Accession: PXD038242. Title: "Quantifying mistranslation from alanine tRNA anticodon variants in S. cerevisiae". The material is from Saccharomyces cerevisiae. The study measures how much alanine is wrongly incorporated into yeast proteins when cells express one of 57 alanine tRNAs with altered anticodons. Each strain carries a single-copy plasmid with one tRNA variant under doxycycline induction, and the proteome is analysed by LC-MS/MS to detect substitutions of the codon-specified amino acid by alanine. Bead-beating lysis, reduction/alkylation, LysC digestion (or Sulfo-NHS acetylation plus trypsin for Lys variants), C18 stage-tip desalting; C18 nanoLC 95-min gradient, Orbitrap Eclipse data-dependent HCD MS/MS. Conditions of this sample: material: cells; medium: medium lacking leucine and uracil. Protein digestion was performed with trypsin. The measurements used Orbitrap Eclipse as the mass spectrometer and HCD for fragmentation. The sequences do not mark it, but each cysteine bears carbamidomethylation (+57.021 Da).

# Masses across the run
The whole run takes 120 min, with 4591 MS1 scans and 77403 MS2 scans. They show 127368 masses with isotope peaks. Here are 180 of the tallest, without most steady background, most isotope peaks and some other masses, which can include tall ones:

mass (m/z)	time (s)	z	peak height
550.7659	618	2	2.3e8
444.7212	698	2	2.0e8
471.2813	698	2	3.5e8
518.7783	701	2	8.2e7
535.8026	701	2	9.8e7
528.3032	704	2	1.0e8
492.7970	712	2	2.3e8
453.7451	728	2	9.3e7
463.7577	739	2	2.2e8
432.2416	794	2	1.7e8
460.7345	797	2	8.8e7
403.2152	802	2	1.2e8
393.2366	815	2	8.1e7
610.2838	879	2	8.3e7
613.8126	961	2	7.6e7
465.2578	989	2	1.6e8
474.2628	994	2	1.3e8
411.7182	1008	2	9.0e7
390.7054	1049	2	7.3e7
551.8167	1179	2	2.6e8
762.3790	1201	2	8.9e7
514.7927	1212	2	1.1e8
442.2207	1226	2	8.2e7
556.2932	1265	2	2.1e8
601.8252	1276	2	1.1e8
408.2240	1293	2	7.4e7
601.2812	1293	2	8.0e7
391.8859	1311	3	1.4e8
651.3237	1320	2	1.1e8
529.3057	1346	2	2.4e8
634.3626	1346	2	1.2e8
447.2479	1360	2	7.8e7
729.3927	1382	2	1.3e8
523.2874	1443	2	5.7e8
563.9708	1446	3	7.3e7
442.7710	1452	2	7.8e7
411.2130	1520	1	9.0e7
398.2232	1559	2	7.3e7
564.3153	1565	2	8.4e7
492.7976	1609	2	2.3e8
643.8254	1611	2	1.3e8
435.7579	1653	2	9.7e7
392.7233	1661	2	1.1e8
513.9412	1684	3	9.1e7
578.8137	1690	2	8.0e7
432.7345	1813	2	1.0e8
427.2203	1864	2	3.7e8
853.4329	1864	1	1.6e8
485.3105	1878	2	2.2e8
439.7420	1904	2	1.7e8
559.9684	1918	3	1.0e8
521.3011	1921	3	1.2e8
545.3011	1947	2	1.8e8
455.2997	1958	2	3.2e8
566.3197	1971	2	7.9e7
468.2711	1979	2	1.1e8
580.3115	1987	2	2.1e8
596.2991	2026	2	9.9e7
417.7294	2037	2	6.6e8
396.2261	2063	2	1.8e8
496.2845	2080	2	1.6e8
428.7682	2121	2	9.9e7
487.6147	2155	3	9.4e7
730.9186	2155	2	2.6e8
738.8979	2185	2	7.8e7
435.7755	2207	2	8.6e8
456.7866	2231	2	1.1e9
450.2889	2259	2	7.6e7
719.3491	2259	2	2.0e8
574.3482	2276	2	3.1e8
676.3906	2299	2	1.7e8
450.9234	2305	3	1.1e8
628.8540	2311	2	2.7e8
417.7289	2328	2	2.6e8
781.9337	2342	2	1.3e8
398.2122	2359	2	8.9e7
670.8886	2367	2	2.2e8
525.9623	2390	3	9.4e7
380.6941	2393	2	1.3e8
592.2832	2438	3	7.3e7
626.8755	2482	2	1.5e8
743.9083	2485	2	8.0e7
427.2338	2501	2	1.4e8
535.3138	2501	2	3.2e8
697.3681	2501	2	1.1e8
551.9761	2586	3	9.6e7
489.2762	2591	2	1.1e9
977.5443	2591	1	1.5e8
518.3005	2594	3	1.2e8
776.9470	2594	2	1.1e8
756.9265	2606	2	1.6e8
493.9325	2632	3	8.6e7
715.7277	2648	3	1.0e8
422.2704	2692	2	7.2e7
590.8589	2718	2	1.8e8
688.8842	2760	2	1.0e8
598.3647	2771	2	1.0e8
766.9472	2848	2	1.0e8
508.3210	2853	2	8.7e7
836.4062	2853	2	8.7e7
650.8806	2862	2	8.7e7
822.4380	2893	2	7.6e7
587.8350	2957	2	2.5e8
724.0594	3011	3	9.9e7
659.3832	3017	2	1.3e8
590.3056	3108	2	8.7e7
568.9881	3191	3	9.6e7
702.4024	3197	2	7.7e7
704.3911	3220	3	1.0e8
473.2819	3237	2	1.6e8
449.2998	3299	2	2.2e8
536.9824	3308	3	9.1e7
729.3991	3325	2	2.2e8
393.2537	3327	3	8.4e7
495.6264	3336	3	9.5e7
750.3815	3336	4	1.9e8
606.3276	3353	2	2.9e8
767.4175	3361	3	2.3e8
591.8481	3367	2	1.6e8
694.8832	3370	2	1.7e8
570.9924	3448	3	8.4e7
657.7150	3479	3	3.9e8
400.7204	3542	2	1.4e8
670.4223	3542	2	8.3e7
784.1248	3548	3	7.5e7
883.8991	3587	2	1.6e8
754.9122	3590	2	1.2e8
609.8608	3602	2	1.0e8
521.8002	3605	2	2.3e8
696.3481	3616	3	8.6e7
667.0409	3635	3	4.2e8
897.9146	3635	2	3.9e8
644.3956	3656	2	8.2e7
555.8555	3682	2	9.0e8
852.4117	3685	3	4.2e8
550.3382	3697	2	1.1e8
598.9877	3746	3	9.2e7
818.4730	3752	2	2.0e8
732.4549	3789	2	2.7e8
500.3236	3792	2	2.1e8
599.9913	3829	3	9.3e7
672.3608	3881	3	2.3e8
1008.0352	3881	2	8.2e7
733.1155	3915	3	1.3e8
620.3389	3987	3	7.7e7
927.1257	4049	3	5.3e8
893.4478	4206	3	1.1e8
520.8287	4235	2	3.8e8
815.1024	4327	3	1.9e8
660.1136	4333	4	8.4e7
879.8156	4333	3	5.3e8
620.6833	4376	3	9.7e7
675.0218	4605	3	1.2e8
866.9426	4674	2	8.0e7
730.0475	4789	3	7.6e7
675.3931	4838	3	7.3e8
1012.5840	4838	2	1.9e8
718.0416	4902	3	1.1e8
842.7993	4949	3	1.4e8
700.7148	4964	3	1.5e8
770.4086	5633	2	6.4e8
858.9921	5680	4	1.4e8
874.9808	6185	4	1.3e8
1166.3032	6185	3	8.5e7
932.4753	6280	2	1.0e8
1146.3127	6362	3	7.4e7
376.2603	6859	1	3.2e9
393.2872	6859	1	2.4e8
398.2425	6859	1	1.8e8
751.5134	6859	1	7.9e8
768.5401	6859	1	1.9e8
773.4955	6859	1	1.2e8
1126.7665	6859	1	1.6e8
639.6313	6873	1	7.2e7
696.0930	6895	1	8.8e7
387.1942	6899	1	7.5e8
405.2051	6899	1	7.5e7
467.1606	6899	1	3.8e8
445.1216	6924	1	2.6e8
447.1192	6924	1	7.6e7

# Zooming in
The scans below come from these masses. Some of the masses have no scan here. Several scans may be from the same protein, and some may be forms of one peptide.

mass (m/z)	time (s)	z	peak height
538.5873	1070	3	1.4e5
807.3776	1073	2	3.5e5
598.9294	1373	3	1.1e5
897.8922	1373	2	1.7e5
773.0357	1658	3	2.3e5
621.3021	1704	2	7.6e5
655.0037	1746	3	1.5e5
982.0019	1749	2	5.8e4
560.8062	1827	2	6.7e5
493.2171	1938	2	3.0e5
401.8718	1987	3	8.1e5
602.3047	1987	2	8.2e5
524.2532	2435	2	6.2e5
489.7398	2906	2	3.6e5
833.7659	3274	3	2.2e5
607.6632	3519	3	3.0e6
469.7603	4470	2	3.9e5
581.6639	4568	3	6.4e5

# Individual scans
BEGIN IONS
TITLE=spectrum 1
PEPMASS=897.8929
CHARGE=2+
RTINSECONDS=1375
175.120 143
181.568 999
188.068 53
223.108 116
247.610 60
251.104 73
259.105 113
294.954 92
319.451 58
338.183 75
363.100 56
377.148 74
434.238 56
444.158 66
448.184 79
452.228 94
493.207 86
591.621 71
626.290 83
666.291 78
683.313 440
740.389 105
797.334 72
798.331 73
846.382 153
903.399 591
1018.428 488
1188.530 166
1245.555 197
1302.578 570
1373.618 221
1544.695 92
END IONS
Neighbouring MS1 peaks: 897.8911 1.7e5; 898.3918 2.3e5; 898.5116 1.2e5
Peaks accounted for:
  175.120 y1 +R
  338.183 y2 +Y
  452.228 y3 +N
  626.290 y5 +SS
  683.313 y6 +G
  846.382 y7 +Y
  903.399 y8 +G
  1018.428 y9 +D
  1188.530 y10 +K(ac)
  1245.555 y11 +G
  1302.578 y12 +G
  1373.618 y13 +A
  251.104 b2 +YS
  493.207 b5 +GNA
  666.291 y6-NH3
  223.108 a2
  259.105 int(SGN)
Peptide call: YSGNAGGK(ac)DGYGSSNYR
Assignment confidence: high, 99%
From: THO complex subunit 2 (THO2, P53552)

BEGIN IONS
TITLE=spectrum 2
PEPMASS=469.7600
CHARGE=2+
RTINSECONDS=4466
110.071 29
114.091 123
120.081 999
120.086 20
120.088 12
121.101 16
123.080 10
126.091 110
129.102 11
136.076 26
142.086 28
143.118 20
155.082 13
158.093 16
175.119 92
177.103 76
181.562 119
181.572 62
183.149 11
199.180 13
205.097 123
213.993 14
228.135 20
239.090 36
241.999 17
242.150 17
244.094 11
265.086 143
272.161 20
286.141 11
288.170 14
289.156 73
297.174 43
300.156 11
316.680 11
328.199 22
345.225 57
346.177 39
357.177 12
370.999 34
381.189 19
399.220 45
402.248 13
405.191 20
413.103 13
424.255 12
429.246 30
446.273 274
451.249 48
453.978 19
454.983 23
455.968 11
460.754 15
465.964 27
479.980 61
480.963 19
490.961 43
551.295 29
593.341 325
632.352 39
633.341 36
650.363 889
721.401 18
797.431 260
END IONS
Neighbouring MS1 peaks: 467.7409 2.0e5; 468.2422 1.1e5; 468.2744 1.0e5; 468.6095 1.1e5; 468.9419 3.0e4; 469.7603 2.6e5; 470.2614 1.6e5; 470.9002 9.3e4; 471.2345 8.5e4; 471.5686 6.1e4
Peaks accounted for:
  175.119 y1 +R
  345.225 y2 +K(ac)
  446.273 y3 +T
  593.341 y4 +F
  297.174 y4^2
  650.363 y5 +G
  797.431 y6 +F
  399.220 y6^2
  142.086 b1 +(ac)-V
  289.156 b2 +F
  346.177 b3 +G
  158.093 y1-NH3
  328.199 y2-NH3
  429.246 y3-NH3
  288.170 y4-H2O^2
  632.352 y5-H2O
  633.341 y5-NH3
  316.680 y5-H2O^2
  114.091 a1
  460.754 precursor-H2O^2
  177.103 int(FG-CO)
  205.097 int(FG)
  272.161 int(TK(ac))
  120.081 imm(F)
  126.091 imm(K(ac)-NH3)
  143.118 imm(K(ac))
Peptide call: (ac)-VFGFTK(ac)R
Assignment confidence: high, 99%
From: Meiotic sister-chromatid recombination protein 3 (MSC3, Q05812)

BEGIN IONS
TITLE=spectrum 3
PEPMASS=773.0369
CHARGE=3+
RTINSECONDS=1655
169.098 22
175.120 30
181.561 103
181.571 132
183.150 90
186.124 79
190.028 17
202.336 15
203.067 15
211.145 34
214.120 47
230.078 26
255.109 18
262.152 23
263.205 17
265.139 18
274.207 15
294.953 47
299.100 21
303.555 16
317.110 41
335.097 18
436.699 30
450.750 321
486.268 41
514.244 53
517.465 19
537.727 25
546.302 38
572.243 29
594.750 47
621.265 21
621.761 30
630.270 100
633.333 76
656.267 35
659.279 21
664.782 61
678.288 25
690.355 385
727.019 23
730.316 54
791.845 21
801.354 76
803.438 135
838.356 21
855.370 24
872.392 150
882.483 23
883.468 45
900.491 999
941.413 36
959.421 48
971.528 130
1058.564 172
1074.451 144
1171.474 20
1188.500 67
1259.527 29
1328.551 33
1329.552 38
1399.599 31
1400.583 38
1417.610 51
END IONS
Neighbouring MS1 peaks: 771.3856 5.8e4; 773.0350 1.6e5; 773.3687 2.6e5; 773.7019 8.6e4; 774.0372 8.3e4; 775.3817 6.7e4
Peaks accounted for:
  175.120 y1 +R
  262.152 y2 +S
  546.302 y4 +NK(ac)
  633.333 y5 +S
  690.355 y6 +G
  803.438 y7 +L
  900.491 y8 +P
  450.750 y8^2
  971.528 y9 +A
  486.268 y9^2
  1058.564 y10 +S
  214.120 b2 +NV
  514.244 b4 +YH
  730.316 b6 +TD
  801.354 b7 +A
  872.392 b8 +A
  436.699 b8^2
  959.421 b9 +S
  1074.451 b10 +D
  537.727 b10^2
  1188.500 b11 +N
  594.750 b11^2
  1259.527 b12 +A
  630.270 b12^2
  1417.610 b14 +SA
  265.139 y4-NH3^2
  882.483 y8-H2O
  883.468 y8-NH3
  855.370 b8-NH3
  941.413 b9-H2O
  1171.474 b11-NH3
  621.265 b12-H2O^2
  621.761 b12-NH3^2
  1328.551 b13-H2O
  664.782 b13-H2O^2
  1399.599 b14-H2O
  1400.583 b14-NH3
  186.124 a2
  169.098 int(AP)
  183.150 int(PL-CO)
  203.067 int(SD)
  211.145 int(PL)
  230.078 int(DN)
  299.100 int(SDN-H2O)
  317.110 int(SDN)
  1329.552 b13-H2O 13C
Peptide call: NVYHTDAASDNASAPLGSNK(ac)SR
Assignment confidence: high, 99%
From: Meiotic sister-chromatid recombination protein 3 (MSC3, Q05812)

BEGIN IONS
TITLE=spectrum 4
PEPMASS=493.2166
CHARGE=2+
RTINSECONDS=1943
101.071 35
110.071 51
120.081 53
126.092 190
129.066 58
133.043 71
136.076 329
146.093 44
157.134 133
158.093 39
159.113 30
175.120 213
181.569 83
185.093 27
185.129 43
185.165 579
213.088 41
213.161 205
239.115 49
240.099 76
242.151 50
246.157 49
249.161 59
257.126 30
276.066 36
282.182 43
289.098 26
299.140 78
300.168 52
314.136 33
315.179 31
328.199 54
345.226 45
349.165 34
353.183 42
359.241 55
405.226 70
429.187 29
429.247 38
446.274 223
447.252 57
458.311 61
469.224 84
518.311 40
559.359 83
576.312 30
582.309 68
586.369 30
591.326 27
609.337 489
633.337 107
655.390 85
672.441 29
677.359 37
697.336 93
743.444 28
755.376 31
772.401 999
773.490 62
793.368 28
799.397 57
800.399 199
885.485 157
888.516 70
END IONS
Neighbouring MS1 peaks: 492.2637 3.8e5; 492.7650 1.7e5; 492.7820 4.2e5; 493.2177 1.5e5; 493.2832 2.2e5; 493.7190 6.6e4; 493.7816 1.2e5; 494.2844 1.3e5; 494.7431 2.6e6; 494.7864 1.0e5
Peaks accounted for:
  175.120 y1 +R
  469.224 y3 +FM(ox)
  582.309 y4 +I
  697.336 y5 +D
  429.187 y6^2 +C
  129.066 b2 +AG
  289.098 b3 +C
  158.093 y1-NH3
  405.226 y3-CH4SO
  518.311 y4-CH4SO
  633.337 y5-CH4SO
  793.368 y6-CH4SO
  101.071 a2
  120.081 imm(F)
  133.043 imm(C(cam))
Peptide call: AGCDIFM(ox)R
Assignment confidence: fairly high, 90%
From: Translation initiation factor eIF2B subunit alpha (GCN3, P14741)

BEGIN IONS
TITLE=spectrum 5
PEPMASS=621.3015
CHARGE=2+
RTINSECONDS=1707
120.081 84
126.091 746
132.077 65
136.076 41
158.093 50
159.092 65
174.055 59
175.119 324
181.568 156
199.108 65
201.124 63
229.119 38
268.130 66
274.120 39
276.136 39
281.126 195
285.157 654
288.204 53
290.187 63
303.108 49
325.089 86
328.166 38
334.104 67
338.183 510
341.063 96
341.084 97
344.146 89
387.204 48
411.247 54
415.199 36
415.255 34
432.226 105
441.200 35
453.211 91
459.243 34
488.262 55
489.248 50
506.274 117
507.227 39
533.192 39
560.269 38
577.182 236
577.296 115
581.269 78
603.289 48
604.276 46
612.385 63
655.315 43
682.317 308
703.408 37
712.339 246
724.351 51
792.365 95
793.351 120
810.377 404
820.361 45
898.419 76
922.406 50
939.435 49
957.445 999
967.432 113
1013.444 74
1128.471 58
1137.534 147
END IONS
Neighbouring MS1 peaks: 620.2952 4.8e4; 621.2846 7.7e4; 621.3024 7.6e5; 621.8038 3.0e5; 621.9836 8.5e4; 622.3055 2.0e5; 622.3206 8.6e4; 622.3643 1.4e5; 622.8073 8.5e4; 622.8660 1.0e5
Peaks accounted for:
  175.119 y1 +R
  338.183 y2 +Y
  453.211 y3 +D
  581.269 y4 +Q
  682.317 y5 +T
  810.377 y6 +Q
  957.445 y7 +F
  285.157 b2 +NK(ac)
  432.226 b3 +F
  158.093 y1-NH3
  792.365 y6-H2O
  793.351 y6-NH3
  939.435 y7-H2O
  268.130 b2-NH3
  415.199 b3-NH3
  276.136 int(FQ)
  120.081 imm(F)
  126.091 imm(K(ac)-NH3)
  136.076 imm(Y)
Peptide call: NK(ac)FQTQDYR
Assignment confidence: high, 99%
From: THO complex subunit 2 (THO2, P53552)
Probably co-isolated: LDDWGEDVHR [z=2] - b2 229.119, b3 344.146, y3 411.247, y5 655.315, y6 712.339, y7 898.419, y8 1013.444, y9 1128.471

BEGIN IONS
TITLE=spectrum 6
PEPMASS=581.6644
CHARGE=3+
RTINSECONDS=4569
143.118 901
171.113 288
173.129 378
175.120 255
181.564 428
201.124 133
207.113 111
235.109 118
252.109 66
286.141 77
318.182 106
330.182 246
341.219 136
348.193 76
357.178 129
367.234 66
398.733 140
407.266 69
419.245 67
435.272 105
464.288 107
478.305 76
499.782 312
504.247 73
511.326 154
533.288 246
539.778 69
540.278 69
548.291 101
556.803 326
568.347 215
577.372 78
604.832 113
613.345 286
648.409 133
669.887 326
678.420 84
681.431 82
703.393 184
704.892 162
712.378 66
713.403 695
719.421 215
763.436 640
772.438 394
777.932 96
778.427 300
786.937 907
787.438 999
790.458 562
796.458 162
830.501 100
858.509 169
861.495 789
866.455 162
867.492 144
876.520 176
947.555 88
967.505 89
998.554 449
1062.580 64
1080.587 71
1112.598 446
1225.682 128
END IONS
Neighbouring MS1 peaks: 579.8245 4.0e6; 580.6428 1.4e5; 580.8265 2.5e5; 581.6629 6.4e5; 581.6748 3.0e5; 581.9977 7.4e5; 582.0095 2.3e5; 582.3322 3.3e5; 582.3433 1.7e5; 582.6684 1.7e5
Peaks accounted for:
  175.120 y1 +R
  435.272 y3 +FI
  719.421 y5 +NK(ac)
  790.458 y6 +A
  861.495 y7 +A
  998.554 y8 +H
  499.782 y8^2
  1112.598 y9 +N
  556.803 y9^2
  1225.682 y10 +L
  613.345 y10^2
  669.887 y11^2 +L
  713.403 y12^2 +S
  786.937 y13^2 +F
  171.113 b2 +AV
  318.182 b3 +F
  548.291 y9-NH3^2
  604.832 y10-NH3^2
  704.892 y12-NH3^2
  777.932 y13-H2O^2
  778.427 y13-NH3^2
  143.118 a2
  173.129 int(SL-CO)
  201.124 int(SL)
  207.113 int(FS-CO)
  235.109 int(FS)
  252.109 int(NH)
  330.182 int(FSL-H2O)
  341.219 int(LLN)
  348.193 int(FSL)
  787.438 y13^2 13C
Peptide call: AVFSLLNHAANK(ac)FIR
Assignment confidence: high, 99%
From: Translation initiation factor eIF2B subunit alpha (GCN3, P14741)

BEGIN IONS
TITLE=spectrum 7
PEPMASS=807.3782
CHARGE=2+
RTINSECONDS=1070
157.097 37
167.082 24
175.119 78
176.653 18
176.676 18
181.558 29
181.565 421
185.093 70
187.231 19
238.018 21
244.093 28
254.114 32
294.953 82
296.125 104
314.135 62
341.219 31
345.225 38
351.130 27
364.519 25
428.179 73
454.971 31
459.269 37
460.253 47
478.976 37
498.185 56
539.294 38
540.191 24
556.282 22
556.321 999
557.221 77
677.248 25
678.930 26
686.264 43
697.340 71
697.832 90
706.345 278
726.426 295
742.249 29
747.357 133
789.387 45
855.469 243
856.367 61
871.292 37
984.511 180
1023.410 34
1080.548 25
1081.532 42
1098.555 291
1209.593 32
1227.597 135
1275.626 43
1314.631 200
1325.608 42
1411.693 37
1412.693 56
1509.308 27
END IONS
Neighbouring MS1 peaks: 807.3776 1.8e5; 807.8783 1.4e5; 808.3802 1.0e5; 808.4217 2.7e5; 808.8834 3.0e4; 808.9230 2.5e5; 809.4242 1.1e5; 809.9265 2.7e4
Peaks accounted for:
  175.119 y1 +R
  345.225 y2 +K(ac)
  459.269 y3 +N
  556.321 y4 +P
  726.426 y5 +K(ac)
  855.469 y6 +E
  984.511 y7 +E
  1098.555 y8 +N
  1227.597 y9 +E
  1314.631 y10 +S
  1411.693 y11 +P
  706.345 y11^2
  539.294 y4-NH3
  1080.548 y8-H2O
  1081.532 y8-NH3
  1209.593 y9-H2O
  697.340 y11-H2O^2
  697.832 y11-NH3^2
  498.185 b5-H2O
  742.249 b7-NH3
  871.292 b8-NH3
  157.097 int(SP-CO)
  167.082 int(SP-H2O)
  185.093 int(SP)
  244.093 int(EN)
  296.125 int(PSE-H2O)
  314.135 int(PSE)
  428.179 int(PSEN)
  557.221 int(PSENE)
  686.264 int(PSENEE)
  1412.693 y11 13C
Peptide call: DSPSENEEK(ac)PNK(ac)R
Assignment confidence: fairly high, 90%
From: THO complex subunit 2 (THO2, P53552)

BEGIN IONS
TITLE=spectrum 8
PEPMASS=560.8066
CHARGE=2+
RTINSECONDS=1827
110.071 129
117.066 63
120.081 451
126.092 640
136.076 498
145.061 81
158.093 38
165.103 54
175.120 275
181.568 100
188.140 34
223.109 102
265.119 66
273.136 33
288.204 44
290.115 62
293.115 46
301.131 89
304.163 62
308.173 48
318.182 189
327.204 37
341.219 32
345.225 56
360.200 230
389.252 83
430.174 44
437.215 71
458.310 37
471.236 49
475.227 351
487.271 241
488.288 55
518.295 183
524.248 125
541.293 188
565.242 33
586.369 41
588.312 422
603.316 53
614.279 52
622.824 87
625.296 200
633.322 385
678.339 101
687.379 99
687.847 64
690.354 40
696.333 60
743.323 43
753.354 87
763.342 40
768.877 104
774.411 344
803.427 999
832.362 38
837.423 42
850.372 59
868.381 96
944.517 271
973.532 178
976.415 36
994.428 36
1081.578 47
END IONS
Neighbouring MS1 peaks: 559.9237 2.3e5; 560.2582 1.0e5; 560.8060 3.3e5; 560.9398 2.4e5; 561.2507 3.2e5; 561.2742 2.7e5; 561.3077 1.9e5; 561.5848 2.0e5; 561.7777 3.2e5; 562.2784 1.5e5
Peaks accounted for:
  175.120 y1 +R
  288.204 y2 +I
  389.252 y3 +T
  518.295 y4 +E
  633.322 y5 +D
  803.427 y6 +K(ac)
  973.532 y7 +K(ac)
  487.271 y7^2
  318.182 b2 +FK(ac)
  488.288 b3 +K(ac)
  603.316 b4 +D
  158.093 y1-NH3
  120.081 imm(F)
  126.092 imm(K(ac)-NH3)
Peptide call: FK(ac)K(ac)DETIR
Assignment confidence: fairly high, 90%
From: THO complex subunit 2 (THO2, P53552)

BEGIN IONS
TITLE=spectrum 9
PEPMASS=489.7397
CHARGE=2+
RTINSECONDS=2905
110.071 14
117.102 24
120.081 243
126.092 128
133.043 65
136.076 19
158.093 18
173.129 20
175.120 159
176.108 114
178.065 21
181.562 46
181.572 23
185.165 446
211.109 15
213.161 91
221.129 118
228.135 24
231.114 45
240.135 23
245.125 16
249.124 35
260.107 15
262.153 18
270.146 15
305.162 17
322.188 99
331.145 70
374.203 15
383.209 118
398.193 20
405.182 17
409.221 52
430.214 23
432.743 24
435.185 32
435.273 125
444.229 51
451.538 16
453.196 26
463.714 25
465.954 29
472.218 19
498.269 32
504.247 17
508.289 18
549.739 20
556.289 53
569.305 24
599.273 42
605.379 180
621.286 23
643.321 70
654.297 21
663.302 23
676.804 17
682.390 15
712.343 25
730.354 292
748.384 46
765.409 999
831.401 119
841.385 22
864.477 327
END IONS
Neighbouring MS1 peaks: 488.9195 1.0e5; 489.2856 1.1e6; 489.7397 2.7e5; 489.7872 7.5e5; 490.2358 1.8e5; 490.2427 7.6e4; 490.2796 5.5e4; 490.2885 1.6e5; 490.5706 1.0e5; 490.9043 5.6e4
Peaks accounted for:
  175.120 y1 +R
  262.153 y2 +S
  409.221 y3 +F
  556.289 y4 +F
  643.321 y5 +S
  730.354 y6 +S
  831.401 y7 +T
  249.124 b2 +FT
  158.093 y1-NH3
  245.125 y2-NH3
  712.343 y6-H2O
  231.114 b2-H2O
  405.182 b4-H2O
  221.129 a2
  120.081 imm(F)
Peptide call: FTSSFFSR
Assignment confidence: high, 99%
From: Meiotic sister-chromatid recombination protein 3 (MSC3, Q05812)

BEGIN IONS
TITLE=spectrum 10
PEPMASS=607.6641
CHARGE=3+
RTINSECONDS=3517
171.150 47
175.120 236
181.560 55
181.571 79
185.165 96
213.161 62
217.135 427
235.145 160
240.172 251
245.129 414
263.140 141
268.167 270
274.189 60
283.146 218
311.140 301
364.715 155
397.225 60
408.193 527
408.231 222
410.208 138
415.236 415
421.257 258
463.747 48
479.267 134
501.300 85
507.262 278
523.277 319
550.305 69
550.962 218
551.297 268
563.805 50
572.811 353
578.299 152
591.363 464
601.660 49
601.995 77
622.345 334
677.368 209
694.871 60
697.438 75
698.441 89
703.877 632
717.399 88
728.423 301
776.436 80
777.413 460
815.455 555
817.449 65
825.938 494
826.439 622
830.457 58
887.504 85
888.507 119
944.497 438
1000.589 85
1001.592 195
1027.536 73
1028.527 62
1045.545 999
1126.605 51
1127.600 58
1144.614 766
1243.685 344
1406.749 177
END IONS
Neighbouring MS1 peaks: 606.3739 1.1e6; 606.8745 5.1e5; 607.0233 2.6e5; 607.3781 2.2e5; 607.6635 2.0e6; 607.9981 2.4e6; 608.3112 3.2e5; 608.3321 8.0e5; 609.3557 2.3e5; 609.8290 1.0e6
Peaks accounted for:
  175.120 y1 +R
  274.189 y2 +V
  421.257 y3 +F
  591.363 y4 +K(ac)
  728.423 y5 +H
  364.715 y5^2
  815.455 y6 +S
  408.231 y6^2
  944.497 y7 +E
  1045.545 y8 +T
  523.277 y8^2
  1144.614 y9 +V
  572.811 y9^2
  1243.685 y10 +V
  622.345 y10^2
  1406.749 y11 +Y
  703.877 y11^2
  777.413 y12^2 +F
  825.938 y13^2 +P
  550.962 y13^3
  268.167 b2 +K(ac)P
  415.236 b3 +F
  578.299 b4 +Y
  677.368 b5 +V
  776.436 b6 +V
  463.747 y7-H2O^2
  1027.536 y8-H2O
  1028.527 y8-NH3
  1126.605 y9-H2O
  563.805 y9-H2O^2
  694.871 y11-H2O^2
  397.225 b3-H2O
  240.172 a2
  550.305 a4
  601.660 precursor-H2O^3
  217.135 int(PF-CO)
  235.145 int(YV-CO)
  245.129 int(PF)
  263.140 int(YV)
  283.146 int(FY-CO)
  311.140 int(FY)
  408.193 int(PFY)
  410.208 int(FYV)
  507.262 int(PFYV)
  551.297 y13^3 13C
  601.995 precursor-H2O^3 13C
  826.439 y13^2 13C
  1127.600 y9-H2O 13C
Peptide call: K(ac)PFYVVTESHK(ac)FVR
Assignment confidence: fairly high, 90%
From: Translation initiation factor eIF2B subunit alpha (GCN3, P14741)

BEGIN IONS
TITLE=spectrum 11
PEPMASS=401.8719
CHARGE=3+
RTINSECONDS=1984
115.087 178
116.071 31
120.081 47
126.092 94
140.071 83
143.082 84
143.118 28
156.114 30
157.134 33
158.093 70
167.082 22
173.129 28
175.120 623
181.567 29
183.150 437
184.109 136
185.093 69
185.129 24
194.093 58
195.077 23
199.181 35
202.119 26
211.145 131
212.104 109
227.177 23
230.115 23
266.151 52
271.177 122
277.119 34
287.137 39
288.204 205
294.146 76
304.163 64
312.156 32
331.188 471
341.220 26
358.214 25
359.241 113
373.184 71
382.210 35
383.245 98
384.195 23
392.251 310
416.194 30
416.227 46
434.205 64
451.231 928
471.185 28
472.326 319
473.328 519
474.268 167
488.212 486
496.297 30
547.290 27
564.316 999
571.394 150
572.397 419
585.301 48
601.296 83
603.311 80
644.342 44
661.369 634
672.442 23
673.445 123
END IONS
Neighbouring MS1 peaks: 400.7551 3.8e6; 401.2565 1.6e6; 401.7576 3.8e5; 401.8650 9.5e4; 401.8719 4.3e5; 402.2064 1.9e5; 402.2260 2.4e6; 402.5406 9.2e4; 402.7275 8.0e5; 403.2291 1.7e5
Peaks accounted for:
  175.120 y1 +R
  288.204 y2 +L
  359.241 y3 +A
  474.268 y4 +D
  603.311 y5 +E
  373.184 b3 +RTD
  488.212 b4 +D
  601.296 b5 +L
  158.093 y1-NH3
  271.177 y2-NH3
  585.301 y5-H2O
  471.185 b4-NH3
Peptide call: RTDDLEDALR
Assignment confidence: high, 99%
From: Translation initiation factor eIF2B subunit alpha (GCN3, P14741)

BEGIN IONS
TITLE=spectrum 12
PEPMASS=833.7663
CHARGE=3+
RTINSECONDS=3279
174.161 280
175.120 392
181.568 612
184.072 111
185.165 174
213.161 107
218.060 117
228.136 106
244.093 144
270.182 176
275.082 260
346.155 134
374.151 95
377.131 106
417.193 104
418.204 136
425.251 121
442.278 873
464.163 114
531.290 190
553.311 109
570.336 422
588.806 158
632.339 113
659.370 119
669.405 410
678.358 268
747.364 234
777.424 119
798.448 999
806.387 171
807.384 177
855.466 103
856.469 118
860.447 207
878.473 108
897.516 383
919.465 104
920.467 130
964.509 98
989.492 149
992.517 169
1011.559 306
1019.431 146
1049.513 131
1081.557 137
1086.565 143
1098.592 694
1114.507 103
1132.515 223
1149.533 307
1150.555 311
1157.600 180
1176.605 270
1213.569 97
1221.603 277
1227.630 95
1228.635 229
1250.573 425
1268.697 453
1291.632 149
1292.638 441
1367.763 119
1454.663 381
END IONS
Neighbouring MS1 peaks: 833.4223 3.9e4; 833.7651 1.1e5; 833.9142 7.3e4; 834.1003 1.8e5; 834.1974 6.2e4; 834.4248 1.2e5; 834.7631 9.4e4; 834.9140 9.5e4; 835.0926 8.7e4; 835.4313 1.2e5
Peaks accounted for:
  175.120 y1 +R
  442.278 y3 +PK(ac)
  570.336 y4 +Q
  669.405 y5 +V
  798.448 y6 +E
  897.516 y7 +V
  1011.559 y8 +N
  1098.592 y9 +S
  1268.697 y10 +K(ac)
  1367.763 y11 +V
  377.131 b4
  464.163 b5 +S
  1019.431 b11
  1132.515 b12 +L
  425.251 y3-NH3
  553.311 y4-NH3
  1081.557 y9-NH3
  244.093 b3-H2O
  1114.507 b12-H2O
  1213.569 b13-H2O
  185.165 int(LV-CO)
  213.161 int(LV)
  228.136 int(NL)
  270.182 int(VK(ac))
Peptide call: SSSDSPTATANLVK(ac)SNVEVQPK(ac)R
Assignment confidence: fairly high, 90%
From: Meiotic sister-chromatid recombination protein 3 (MSC3, Q05812)

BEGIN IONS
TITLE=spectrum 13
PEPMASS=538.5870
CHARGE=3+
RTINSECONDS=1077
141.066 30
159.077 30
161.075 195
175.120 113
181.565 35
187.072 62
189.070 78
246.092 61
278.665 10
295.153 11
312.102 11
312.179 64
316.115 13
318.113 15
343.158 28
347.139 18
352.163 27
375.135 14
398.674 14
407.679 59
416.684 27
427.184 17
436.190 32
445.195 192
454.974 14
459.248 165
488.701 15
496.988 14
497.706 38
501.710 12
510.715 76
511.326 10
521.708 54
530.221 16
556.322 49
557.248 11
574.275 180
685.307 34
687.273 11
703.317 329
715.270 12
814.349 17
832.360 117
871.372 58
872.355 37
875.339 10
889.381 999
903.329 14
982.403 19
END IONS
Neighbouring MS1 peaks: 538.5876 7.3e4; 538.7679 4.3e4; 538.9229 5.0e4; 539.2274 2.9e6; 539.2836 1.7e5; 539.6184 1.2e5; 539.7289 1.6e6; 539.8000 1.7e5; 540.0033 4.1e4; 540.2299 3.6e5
Peaks accounted for: no ion series assigned
Peptide call: unidentified

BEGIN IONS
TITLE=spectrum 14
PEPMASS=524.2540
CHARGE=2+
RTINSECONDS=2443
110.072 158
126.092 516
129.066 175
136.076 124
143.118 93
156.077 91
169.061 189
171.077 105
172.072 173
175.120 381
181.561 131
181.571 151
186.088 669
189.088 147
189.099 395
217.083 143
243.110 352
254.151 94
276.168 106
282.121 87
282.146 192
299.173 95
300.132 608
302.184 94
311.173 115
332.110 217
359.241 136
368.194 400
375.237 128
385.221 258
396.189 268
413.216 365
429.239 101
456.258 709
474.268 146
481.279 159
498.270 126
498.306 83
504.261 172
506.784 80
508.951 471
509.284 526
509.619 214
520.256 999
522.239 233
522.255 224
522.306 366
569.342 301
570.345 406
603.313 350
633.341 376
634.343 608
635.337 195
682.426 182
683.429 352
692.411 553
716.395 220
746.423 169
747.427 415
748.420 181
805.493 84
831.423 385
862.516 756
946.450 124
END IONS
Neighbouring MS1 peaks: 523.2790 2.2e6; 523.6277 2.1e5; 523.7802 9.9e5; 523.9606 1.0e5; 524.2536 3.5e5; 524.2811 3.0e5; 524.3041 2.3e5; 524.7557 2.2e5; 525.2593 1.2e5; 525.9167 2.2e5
Compared with scan 11, the neutral mass is about 156.10 Da lighter. Recurring here: that scan's y1, y3, y4 and y5. Moved by the same mass: scan 11's b3 to 217.083 (b2 here), b4 to 332.110 (b3 here).
Peaks accounted for:
  175.120 y1 +R
  359.241 y3 +AL
  474.268 y4 +D
  603.313 y5 +E
  716.395 y6 +L
  831.423 y7 +D
  946.450 y8 +D
  217.083 b2 +TD
  332.110 b3 +D
  456.258 y4-H2O
  189.088 a2
Peptide call: TDDLEDALR
Assignment confidence: high, 99%
From: Translation initiation factor eIF2B subunit alpha (GCN3, P14741)

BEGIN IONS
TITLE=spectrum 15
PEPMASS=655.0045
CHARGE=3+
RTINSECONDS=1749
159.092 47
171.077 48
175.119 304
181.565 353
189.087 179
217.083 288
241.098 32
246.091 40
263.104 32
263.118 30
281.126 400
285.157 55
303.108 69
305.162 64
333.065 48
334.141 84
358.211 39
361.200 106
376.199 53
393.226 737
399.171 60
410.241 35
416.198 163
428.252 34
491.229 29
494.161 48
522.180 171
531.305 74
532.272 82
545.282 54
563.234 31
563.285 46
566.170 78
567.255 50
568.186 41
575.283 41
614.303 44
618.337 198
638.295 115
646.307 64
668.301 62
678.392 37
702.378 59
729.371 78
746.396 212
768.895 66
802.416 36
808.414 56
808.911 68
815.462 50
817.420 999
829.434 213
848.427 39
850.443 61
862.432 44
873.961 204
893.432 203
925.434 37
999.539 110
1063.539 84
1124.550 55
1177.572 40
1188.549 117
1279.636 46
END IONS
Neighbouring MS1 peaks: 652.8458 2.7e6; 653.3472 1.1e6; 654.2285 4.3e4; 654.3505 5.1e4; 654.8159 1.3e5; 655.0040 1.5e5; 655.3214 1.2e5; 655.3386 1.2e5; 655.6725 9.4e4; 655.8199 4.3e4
Peaks accounted for:
  175.119 y1 +R
  567.255 y4 +YND
  668.301 y5 +T
  925.434 y7 +SK(ac)
  1279.636 y10 +PSK(ac)
  768.895 y12^2 +TR
  817.420 y13^2 +P
  545.282 y13^3
  873.961 y14^2 +L
  217.083 b2 +SE
  808.414 y13-H2O^2
  808.911 y13-NH3^2
  850.443 b8-H2O
  189.087 a2
  410.241 int(K(ac)SK(ac)-H2O)
  428.252 int(K(ac)SK(ac))
Peptide call: SELPTRPSK(ac)SK(ac)TYNDR
Assignment confidence: fairly high, 85%
From: THO complex subunit 2 (THO2, P53552)

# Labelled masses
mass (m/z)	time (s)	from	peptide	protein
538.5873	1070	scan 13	unassigned	-
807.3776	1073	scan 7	DSPSENEEK(ac)PNK(ac)R	THO2
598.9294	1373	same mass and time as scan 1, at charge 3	YSGNAGGK(ac)DGYGSSNYR	THO2
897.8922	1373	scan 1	YSGNAGGK(ac)DGYGSSNYR	THO2
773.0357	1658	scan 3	NVYHTDAASDNASAPLGSNK(ac)SR	MSC3
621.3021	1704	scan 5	NK(ac)FQTQDYR	THO2
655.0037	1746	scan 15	SELPTRPSK(ac)SK(ac)TYNDR	THO2
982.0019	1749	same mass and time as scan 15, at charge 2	SELPTRPSK(ac)SK(ac)TYNDR	THO2
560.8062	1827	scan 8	FK(ac)K(ac)DETIR	THO2
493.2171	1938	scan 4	AGCDIFM(ox)R	GCN3
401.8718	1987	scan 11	RTDDLEDALR	GCN3
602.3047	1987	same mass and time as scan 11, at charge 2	RTDDLEDALR	GCN3
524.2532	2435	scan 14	TDDLEDALR	GCN3
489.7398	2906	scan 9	FTSSFFSR	MSC3
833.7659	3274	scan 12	SSSDSPTATANLVK(ac)SNVEVQPK(ac)R	MSC3
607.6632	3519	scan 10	K(ac)PFYVVTESHK(ac)FVR	GCN3
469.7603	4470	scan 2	(ac)-VFGFTK(ac)R	MSC3
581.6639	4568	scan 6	AVFSLLNHAANK(ac)FIR	GCN3

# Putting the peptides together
- Scans 1, 5, 7, 8 and 15: 5 peptides of THO complex subunit 2 (THO2, P53552). These scans cover residues 1408-1424, 1447-1462 and 1525-1554 of its 1597 residues.
- Scans 2, 3, 9 and 12: 4 peptides of Meiotic sister-chromatid recombination protein 3 (MSC3, Q05812). These scans cover residues 2-8, 355-376 and 388-418 of its 728 residues.
- Scans 4, 6, 10, 11 and 14: 5 peptides of Translation initiation factor eIF2B subunit alpha (GCN3, P14741). These scans cover residues 68-75, 134-148, 225-238 and 259-268 of its 305 residues.